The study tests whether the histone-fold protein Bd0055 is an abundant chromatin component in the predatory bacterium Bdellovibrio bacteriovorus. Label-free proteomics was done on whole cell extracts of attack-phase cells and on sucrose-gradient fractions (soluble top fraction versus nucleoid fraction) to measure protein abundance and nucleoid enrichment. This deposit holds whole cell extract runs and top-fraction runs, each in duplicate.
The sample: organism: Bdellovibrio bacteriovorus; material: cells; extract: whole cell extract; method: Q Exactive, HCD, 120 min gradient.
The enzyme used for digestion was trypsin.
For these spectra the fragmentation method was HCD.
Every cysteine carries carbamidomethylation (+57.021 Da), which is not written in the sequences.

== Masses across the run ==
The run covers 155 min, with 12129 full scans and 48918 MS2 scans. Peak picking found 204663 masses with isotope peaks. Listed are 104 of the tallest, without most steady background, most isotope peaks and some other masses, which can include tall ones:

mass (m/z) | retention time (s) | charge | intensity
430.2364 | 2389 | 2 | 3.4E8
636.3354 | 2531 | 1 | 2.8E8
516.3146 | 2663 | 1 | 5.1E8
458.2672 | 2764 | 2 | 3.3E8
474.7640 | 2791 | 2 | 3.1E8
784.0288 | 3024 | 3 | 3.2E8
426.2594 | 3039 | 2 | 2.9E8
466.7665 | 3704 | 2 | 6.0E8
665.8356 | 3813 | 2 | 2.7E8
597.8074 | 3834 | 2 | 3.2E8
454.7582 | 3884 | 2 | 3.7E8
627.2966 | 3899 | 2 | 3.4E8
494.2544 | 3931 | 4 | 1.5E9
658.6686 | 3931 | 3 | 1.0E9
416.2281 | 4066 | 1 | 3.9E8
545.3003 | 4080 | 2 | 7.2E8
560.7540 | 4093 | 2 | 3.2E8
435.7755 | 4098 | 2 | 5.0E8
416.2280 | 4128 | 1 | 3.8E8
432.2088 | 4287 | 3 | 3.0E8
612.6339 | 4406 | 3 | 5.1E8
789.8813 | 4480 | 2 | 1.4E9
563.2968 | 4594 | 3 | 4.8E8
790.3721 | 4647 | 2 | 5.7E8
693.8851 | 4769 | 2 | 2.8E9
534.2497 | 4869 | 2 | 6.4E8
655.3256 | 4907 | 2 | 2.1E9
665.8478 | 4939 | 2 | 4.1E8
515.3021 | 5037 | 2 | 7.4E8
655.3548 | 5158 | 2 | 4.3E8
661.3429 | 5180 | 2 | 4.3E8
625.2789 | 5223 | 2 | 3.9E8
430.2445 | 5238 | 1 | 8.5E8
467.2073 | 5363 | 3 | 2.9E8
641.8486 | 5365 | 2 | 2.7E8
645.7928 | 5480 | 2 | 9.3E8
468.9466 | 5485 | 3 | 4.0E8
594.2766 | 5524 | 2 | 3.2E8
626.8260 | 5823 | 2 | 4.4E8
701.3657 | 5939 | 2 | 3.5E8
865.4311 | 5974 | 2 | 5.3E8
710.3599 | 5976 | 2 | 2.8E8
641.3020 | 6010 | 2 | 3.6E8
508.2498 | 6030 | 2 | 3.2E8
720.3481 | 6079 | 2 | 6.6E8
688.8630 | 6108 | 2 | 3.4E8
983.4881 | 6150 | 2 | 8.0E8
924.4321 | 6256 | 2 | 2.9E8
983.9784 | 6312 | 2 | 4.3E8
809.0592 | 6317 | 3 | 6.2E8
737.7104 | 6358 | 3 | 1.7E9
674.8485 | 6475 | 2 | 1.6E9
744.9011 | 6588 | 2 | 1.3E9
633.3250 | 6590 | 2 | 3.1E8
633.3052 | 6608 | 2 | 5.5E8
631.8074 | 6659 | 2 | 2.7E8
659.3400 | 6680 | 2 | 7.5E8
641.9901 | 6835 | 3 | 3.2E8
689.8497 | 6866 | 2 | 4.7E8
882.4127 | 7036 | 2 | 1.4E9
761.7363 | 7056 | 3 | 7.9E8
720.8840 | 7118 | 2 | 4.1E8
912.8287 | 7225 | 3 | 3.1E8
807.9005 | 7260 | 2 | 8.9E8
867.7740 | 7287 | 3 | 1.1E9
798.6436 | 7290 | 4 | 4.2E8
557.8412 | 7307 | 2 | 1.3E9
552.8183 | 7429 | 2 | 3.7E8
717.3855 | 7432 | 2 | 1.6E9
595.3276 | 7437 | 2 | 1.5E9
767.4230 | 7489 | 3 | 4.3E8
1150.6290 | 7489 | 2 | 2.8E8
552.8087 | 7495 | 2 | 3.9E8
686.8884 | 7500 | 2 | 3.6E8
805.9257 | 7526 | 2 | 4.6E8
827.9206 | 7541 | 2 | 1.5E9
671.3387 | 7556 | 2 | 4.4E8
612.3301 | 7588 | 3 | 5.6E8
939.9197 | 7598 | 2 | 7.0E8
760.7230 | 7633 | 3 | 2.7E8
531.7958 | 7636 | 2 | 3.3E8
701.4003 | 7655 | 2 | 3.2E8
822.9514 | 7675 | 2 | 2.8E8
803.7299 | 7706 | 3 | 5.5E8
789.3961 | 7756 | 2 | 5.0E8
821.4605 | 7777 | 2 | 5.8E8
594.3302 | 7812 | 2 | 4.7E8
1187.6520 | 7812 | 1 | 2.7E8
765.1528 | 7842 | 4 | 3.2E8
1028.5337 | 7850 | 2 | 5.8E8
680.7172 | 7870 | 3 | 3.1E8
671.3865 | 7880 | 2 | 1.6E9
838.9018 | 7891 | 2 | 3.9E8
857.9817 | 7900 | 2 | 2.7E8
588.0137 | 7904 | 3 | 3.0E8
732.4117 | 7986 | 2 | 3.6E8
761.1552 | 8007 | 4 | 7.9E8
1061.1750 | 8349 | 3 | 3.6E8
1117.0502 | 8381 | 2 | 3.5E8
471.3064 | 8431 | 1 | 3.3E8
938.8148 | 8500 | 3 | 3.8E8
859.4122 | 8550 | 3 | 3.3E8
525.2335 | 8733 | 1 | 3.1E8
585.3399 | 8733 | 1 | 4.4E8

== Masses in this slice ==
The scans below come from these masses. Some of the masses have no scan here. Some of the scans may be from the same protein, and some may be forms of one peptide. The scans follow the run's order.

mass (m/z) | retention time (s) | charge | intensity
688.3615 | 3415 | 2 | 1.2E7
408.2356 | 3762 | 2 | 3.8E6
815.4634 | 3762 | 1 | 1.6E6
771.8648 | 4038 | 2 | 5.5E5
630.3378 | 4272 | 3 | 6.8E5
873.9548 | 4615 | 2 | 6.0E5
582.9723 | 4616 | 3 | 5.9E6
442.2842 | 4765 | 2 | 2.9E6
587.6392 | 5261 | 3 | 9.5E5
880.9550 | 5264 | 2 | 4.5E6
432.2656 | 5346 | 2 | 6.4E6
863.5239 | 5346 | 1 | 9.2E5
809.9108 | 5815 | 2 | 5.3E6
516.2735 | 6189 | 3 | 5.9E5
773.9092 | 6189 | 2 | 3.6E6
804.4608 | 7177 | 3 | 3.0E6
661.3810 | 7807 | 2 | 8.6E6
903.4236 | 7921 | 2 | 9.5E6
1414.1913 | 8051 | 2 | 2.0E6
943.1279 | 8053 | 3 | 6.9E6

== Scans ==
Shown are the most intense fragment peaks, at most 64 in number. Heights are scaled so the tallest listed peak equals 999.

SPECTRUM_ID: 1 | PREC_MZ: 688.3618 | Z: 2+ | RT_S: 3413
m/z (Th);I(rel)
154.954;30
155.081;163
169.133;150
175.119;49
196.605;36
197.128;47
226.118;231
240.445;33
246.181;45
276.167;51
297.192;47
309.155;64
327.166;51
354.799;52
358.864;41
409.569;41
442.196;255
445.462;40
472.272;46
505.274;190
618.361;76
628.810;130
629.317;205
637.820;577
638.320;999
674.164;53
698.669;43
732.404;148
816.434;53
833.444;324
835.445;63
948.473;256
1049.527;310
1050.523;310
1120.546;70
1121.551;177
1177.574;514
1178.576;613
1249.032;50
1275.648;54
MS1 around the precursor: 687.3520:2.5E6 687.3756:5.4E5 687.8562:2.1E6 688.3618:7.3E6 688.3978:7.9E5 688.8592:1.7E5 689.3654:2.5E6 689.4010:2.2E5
Putative peptide: VPGATDTNITQTR at M+2 (very likely)
Source protein: Pkn protein (pkn, Q6MIK7)
Annotated peaks:
175.119 y1
276.167 y2
505.274 y4
618.361 y5
732.404 y6
833.444 y7
948.473 y8
1049.527 y9
1120.546 y10
1177.574 y11
637.820 y12(2+)
197.128 b2
816.434 y7-NH3
628.810 y12-H2O(2+)
629.317 y12-NH3(2+)
169.133 a2
155.081 internal PG
226.118 internal PGA
327.166 internal PGAT
442.196 internal PGATD
638.320 y12(2+) isotope
1050.523 y9 isotope
1121.551 y10 isotope
1178.576 y11 isotope

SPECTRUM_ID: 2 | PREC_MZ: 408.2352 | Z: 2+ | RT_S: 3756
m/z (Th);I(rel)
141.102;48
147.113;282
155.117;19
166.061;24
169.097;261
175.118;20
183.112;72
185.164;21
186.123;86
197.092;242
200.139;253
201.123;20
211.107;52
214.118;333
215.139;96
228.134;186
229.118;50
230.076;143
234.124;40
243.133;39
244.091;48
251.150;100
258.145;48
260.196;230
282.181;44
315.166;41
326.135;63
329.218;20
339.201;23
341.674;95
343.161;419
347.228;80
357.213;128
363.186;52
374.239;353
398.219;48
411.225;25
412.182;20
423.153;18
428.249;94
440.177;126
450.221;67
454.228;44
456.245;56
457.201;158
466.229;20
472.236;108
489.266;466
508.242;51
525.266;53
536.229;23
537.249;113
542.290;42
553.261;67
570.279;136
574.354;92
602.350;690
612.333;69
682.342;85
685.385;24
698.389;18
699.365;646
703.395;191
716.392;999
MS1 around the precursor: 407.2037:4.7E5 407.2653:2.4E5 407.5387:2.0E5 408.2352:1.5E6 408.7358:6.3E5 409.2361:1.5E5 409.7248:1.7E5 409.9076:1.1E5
Putative peptide: VNLDNLK (near certain)
Source protein: Pkn protein (pkn, Q6MIK7)
Annotated peaks:
147.113 y1
260.196 y2
374.239 y3
489.266 y4
602.350 y5
716.392 y6
214.118 b2
357.213 y3-NH3
472.236 y4-NH3
699.365 y6-NH3
197.092 b2-NH3
186.123 a2
200.139 internal NL-CO
201.123 internal LD-CO
228.134 internal NL
229.118 internal LD
230.076 internal DN
343.161 internal NLD
456.245 internal LDNL
457.201 internal NLDN
Likely also present: IHFDGLSSSEK, charge 3, m/z 407.20; its peaks: b2 251.150, y3 363.186, b3 398.219, y4 450.221, y5 537.249

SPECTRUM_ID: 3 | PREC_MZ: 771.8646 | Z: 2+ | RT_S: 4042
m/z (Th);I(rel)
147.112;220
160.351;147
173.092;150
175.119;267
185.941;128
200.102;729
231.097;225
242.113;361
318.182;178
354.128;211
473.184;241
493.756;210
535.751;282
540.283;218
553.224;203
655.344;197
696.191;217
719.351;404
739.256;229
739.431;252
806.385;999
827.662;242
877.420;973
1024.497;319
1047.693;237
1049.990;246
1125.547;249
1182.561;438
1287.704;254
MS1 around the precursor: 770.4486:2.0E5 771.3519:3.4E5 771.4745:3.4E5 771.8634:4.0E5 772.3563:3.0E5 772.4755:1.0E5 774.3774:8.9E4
Putative peptide: TSATGTFASGPGTMTR (very likely)
Source protein: Pkn protein (pkn, Q6MIK7)
Annotated peaks:
175.119 y1
719.351 y7
806.385 y8
877.420 y9
1024.497 y10
1125.547 y11
1182.561 y12
242.113 b3-H2O
173.092 internal AT

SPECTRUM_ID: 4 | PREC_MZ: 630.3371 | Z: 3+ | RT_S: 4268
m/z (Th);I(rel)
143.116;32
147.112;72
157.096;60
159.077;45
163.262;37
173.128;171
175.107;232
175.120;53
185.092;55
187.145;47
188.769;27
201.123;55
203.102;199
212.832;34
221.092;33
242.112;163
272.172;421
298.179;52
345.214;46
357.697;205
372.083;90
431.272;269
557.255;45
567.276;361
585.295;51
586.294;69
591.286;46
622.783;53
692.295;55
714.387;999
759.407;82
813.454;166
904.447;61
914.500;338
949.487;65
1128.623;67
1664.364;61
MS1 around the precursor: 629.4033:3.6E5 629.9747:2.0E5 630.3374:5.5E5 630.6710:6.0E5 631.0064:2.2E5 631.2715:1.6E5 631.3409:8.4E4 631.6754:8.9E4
Putative peptide: TTGLSAETTITVPADQRK (very likely)
Source protein: Pkn protein (pkn, Q6MIK7)
Annotated peaks:
147.112 y1
431.272 y3
714.387 y6
357.697 y6(2+)
813.454 y7
914.500 y8
1128.623 y10
203.102 b2
185.092 b2-H2O
242.112 b3-H2O
175.107 a2
159.077 internal TG
173.128 internal LS-CO
201.123 internal LS

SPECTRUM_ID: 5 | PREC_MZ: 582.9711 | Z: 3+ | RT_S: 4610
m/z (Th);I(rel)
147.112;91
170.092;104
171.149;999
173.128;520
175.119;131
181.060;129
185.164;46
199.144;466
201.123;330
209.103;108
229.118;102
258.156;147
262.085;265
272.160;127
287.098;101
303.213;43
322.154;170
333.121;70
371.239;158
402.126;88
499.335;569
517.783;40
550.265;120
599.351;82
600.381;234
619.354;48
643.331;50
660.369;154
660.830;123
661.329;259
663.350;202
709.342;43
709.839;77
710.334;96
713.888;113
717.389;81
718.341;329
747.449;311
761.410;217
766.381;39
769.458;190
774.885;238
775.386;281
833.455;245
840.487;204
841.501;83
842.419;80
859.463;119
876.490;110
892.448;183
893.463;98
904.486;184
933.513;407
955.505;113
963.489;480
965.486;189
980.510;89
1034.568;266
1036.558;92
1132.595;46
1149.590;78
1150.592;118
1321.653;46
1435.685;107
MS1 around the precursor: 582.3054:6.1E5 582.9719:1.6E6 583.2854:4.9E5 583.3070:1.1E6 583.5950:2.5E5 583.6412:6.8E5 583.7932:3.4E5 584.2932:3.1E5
Putative peptide: VVIDGNDTGEFTPVRK (near certain)
Source protein: Pkn protein (pkn, Q6MIK7)
Annotated peaks:
147.112 y1
303.213 y2
499.335 y4
600.381 y5
747.449 y6
876.490 y7
933.513 y8
1034.568 y9
517.783 y9(2+)
1149.590 y10
660.830 y12(2+)
1435.685 y13
718.341 y13(2+)
774.885 y14(2+)
199.144 b2
859.463 y7-NH3
709.342 y13-H2O(2+)
171.149 a2
201.123 internal ID-CO
229.118 internal ID
287.098 internal DGN
402.126 internal DGND
775.386 y14(2+) isotope
Likely also present: NM[+15.9949]AGLLIDM[+15.9949]R, charge 2, m/z 583.29; its peaks: y1 175.119, b2 262.085, y2 322.154, b3 333.121, y4 550.265, y5 663.350, y7 833.455, y8 904.486

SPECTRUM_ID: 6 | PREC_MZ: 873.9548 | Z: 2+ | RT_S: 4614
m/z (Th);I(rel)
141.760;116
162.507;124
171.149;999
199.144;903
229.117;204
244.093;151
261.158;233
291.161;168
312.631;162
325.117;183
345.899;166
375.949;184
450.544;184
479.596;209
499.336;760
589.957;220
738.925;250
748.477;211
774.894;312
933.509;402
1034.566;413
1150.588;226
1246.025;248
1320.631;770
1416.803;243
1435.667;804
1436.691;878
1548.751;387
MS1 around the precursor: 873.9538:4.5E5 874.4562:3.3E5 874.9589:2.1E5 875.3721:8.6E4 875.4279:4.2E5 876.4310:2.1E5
The same neutral mass as scan 5, in a different charge state and at about the same time. The peaks in common include that scan's b2, y4, y8, y9, y13 and y14(2+).
Putative peptide: VVIDGNDTGEFTPVRK (very likely)
Source protein: Pkn protein (pkn, Q6MIK7)
Annotated peaks:
499.336 y4
933.509 y8
1034.566 y9
1320.631 y12
1435.667 y13
1548.751 y14
774.894 y14(2+)
199.144 b2
171.149 a2
229.117 internal ID

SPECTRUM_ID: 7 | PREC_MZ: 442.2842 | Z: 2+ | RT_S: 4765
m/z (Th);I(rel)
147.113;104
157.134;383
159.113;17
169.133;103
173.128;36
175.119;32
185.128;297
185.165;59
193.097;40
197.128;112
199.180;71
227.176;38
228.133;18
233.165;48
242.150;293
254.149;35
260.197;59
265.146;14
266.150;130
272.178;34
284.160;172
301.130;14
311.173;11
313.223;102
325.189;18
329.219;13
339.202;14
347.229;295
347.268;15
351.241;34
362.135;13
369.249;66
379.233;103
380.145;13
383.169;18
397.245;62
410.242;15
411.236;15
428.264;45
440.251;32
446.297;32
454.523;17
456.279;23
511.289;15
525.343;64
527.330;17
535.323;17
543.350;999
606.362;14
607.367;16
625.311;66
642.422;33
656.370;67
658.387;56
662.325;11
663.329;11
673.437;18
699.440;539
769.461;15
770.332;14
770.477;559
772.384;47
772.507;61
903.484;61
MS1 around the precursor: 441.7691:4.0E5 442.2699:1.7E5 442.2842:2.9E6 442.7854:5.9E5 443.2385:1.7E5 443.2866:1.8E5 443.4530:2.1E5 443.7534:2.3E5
Putative peptide: IAGVPVSIK (near certain)
Source protein: Pkn protein (pkn, Q6MIK7)
Annotated peaks:
147.113 y1
260.197 y2
347.229 y3
446.297 y4
543.350 y5
272.178 y5(2+)
642.422 y6
699.440 y7
770.477 y8
185.128 b2
242.150 b3
329.219 y3-H2O
525.343 y5-H2O
606.362 b7-H2O
157.134 a2
169.133 internal VP-CO
197.128 internal VP
228.133 internal AGV
254.149 internal GVP
266.150 internal PVS-H2O
284.160 internal PVS
325.189 internal AGVP
397.245 internal PVSI

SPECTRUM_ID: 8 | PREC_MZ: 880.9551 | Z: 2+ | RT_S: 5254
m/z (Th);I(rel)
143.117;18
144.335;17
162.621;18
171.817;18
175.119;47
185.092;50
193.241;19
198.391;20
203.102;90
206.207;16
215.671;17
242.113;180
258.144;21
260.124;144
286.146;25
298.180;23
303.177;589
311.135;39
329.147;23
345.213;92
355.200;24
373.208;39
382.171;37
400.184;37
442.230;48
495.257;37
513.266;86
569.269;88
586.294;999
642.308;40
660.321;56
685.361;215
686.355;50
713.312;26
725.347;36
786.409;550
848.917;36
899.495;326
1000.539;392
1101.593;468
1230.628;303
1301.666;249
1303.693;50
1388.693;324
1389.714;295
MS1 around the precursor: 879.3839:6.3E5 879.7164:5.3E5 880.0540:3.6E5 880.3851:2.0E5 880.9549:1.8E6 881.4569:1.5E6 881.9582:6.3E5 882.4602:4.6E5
Relative to scan 4, this peptide measures about 128.09 Da lighter. Recurring here: that scan's b2. Shifted by that mass: scan 4's y3 to 303.177 (y2 here), y6 to 586.294 (y5 here), y7 to 685.361 (y6 here), y8 to 786.409 (y7 here), y10 to 1000.539 (y9 here).
Putative peptide: TTGLSAETTITVPADQR (near certain)
Source protein: Pkn protein (pkn, Q6MIK7)
Annotated peaks:
175.119 y1
303.177 y2
586.294 y5
685.361 y6
786.409 y7
899.495 y8
1000.539 y9
1101.593 y10
1230.628 y11
1301.666 y12
1388.693 y13
203.102 b2
260.124 b3
373.208 b4
660.321 b7
569.269 y5-NH3
185.092 b2-H2O
242.113 b3-H2O
355.200 b4-H2O
442.230 b5-H2O
513.266 b6-H2O
642.308 b7-H2O
345.213 a4
258.144 internal GLS

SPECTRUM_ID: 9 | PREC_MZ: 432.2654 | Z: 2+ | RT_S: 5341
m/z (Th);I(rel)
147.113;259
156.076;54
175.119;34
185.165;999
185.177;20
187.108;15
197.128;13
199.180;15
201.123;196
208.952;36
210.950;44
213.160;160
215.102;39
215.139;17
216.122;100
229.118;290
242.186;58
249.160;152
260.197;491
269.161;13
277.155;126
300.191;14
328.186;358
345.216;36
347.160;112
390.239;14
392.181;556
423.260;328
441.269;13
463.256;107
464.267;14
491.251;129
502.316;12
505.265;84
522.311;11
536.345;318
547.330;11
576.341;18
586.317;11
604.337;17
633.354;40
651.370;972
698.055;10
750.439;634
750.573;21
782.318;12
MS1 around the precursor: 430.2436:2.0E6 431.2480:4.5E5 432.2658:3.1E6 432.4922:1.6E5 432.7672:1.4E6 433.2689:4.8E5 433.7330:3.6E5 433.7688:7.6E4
Putative peptide: IVDLYLK (near certain)
Source protein: Pkn protein (pkn, Q6MIK7)
Annotated peaks:
147.113 y1
260.197 y2
423.260 y3
536.345 y4
651.370 y5
750.439 y6
213.160 b2
328.186 b3
441.269 b4
604.337 b5
242.186 y2-H2O
633.354 y5-H2O
586.317 b5-H2O
185.165 a2
300.191 a3
576.341 a5
187.108 internal VD-CO
201.123 internal DL-CO
215.102 internal VD
229.118 internal DL
249.160 internal LY-CO
277.155 internal LY
390.239 internal LYL
392.181 internal DLY
491.251 internal VDLY
505.265 internal DLYL

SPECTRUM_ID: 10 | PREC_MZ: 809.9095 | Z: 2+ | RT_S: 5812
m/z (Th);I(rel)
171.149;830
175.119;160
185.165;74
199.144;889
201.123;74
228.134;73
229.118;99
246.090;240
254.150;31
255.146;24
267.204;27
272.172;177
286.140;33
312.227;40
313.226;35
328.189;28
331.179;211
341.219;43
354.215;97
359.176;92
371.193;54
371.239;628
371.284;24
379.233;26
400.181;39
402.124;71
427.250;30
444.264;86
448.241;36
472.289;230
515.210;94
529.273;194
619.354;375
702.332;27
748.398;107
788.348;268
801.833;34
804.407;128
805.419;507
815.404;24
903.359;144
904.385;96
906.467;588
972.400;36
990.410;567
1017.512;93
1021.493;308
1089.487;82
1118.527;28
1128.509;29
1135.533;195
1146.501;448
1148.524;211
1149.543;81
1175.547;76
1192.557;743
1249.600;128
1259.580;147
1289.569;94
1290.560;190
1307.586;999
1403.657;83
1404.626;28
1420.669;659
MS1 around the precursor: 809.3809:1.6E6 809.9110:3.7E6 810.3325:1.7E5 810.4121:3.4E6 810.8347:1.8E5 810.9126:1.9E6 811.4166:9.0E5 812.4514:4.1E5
Against scan 5, the neutral mass is about 128.09 Da lighter. The peaks in common include that scan's b2. Moved by the same mass: scan 5's y4 to 371.239 (y3 here), y5 to 472.289 (y4 here), y6 to 619.354 (y5 here), y7 to 748.398 (y6 here), y8 to 805.419 (y7 here).
Putative peptide: VVIDGNDTGEFTPVR (near certain)
Source protein: Pkn protein (pkn, Q6MIK7)
Annotated peaks:
175.119 y1
371.239 y3
472.289 y4
619.354 y5
748.398 y6
805.419 y7
906.467 y8
1021.493 y9
1135.533 y10
1192.557 y11
1307.586 y12
1420.669 y13
199.144 b2
312.227 b3
427.250 b4
354.215 y3-NH3
1289.569 y12-H2O
1290.560 y12-NH3
171.149 a2
201.123 internal ID-CO
229.118 internal ID
286.140 internal IDG
328.189 internal VID
400.181 internal IDGN
402.124 internal DGND

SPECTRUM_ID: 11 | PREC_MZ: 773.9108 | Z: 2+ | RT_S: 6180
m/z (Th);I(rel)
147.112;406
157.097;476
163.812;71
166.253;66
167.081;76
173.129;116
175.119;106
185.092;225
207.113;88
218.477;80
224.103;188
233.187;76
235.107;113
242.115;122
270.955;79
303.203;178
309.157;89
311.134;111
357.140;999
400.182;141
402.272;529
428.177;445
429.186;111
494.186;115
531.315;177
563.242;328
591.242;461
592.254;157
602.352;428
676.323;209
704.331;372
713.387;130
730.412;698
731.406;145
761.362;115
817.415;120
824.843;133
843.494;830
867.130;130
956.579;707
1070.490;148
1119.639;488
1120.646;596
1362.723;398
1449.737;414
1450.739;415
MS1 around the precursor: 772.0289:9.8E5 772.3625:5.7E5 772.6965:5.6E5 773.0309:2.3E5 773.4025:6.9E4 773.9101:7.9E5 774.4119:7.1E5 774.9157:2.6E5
Putative peptide: PSGDAYLIQAEVGVK (near certain)
Source protein: Pkn protein (pkn, Q6MIK7)
Annotated peaks:
147.112 y1
303.203 y3
402.272 y4
531.315 y5
602.352 y6
730.412 y7
843.494 y8
956.579 y9
1119.639 y10
1362.723 y13
1449.737 y14
185.092 b2
242.115 b3
357.140 b4
428.177 b5
591.242 b6
704.331 b7
817.415 b8
713.387 y7-NH3
167.081 b2-H2O
224.103 b3-H2O
157.097 a2
400.182 a5
207.113 internal AY-CO
235.107 internal AY
1120.646 y10 isotope
1450.739 y14 isotope

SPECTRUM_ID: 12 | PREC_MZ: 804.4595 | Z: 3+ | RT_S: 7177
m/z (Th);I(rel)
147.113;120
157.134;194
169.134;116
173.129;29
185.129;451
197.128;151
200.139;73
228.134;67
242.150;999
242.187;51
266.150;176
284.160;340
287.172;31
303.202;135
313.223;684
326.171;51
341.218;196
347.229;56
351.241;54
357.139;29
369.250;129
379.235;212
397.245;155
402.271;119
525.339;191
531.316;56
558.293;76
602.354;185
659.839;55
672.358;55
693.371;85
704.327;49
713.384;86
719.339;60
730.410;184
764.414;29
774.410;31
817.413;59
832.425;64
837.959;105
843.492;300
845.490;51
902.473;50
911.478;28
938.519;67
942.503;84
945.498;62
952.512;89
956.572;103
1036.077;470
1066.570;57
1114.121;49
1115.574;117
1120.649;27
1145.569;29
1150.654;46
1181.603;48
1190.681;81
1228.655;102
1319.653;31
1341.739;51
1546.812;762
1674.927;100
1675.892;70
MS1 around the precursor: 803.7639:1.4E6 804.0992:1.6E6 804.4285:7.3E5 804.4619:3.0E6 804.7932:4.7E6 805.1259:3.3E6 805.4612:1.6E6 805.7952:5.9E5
Relative to scan 11, the neutral mass is about 864.55 Da heavier. Recurring here: scan 11's y1, y3, y4, y5, y6, y7, y8 and y9.
Putative peptide: IAGVPVSIKPSGDAYLIQAEVGVK (near certain)
Source protein: Pkn protein (pkn, Q6MIK7)
Annotated peaks:
147.113 y1
303.202 y3
402.271 y4
531.316 y5
602.354 y6
730.410 y7
843.492 y8
956.572 y9
1190.681 y11
1546.812 y15
837.959 y16(2+)
1036.077 y20(2+)
1114.121 y22(2+)
185.129 b2
242.150 b3
341.218 b4
713.384 y7-NH3
157.134 a2
313.223 a4
169.134 internal VP-CO
197.128 internal VP
228.134 internal AGV
242.187 internal IK
266.150 internal PVS-H2O
284.160 internal PVS
357.139 internal PSGD
397.245 internal PVSI
525.339 internal PVSIK

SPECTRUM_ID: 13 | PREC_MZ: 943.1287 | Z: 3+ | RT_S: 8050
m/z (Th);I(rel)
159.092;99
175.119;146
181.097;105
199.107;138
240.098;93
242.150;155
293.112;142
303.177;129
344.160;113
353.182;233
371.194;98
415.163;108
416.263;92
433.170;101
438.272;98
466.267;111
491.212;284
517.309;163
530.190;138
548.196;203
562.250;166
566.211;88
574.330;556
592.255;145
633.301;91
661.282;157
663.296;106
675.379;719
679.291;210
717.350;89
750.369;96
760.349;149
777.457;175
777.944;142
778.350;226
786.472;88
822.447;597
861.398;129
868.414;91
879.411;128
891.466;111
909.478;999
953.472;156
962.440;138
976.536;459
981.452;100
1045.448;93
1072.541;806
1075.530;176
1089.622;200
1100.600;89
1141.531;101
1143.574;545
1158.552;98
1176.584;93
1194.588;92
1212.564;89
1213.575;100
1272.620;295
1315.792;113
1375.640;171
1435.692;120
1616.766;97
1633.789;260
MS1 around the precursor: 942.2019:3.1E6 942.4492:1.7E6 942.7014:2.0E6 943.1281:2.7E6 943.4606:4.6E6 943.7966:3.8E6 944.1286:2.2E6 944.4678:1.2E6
Putative peptide: EGYTDLVTTITPTYEAYSFTGTLQR (near certain)
Source protein: Pkn protein (pkn, Q6MIK7)
Annotated peaks:
175.119 y1
303.177 y2
416.263 y3
517.309 y4
574.330 y5
675.379 y6
822.447 y7
909.478 y8
1072.541 y9
1143.574 y10
1272.620 y11
1435.692 y12
1633.789 y14
566.211 b5
679.291 b6
879.411 b8
1194.588 b11
891.466 y8-H2O
1616.766 y14-NH3
433.170 b4-H2O
548.196 b5-H2O
661.282 b6-H2O
760.349 b7-H2O
861.398 b8-H2O
962.440 b9-H2O
1075.530 b10-H2O
1176.584 b11-H2O
181.097 internal TP-H2O
199.107 internal TP
242.150 internal LQ
293.112 internal YE
491.212 internal PTYE
562.250 internal PTYEA

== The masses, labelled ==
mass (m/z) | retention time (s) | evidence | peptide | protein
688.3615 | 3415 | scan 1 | VPGATDTNITQTR at M+2 | pkn
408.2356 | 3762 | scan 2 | VNLDNLK | pkn
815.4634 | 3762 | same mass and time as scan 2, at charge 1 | VNLDNLK | pkn
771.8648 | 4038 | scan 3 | TSATGTFASGPGTMTR | pkn
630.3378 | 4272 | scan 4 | TTGLSAETTITVPADQRK | pkn
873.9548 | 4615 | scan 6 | VVIDGNDTGEFTPVRK | pkn
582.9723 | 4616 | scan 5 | VVIDGNDTGEFTPVRK | pkn
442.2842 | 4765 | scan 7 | IAGVPVSIK | pkn
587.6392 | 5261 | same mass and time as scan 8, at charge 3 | TTGLSAETTITVPADQR | pkn
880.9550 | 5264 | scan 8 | TTGLSAETTITVPADQR | pkn
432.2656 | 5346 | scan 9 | IVDLYLK | pkn
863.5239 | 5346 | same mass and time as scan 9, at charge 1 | IVDLYLK | pkn
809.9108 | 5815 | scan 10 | VVIDGNDTGEFTPVR | pkn
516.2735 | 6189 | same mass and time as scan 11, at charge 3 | PSGDAYLIQAEVGVK | pkn
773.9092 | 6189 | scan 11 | PSGDAYLIQAEVGVK | pkn
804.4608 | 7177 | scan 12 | IAGVPVSIKPSGDAYLIQAEVGVK | pkn
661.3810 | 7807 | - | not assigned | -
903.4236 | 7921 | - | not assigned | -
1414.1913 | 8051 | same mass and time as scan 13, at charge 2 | EGYTDLVTTITPTYEAYSFTGTLQR | pkn
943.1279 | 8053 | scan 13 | EGYTDLVTTITPTYEAYSFTGTLQR | pkn

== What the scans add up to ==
- Scans 1, 2, 3, 4, 5, 6, 7, 8, 9, 10, 11, 12 and 13: 12 peptides of Pkn protein (pkn, Q6MIK7). These scans cover residues 373-379, 389-417, 523-538, 553-577, 599-622 and 629-653 of its 653 residues.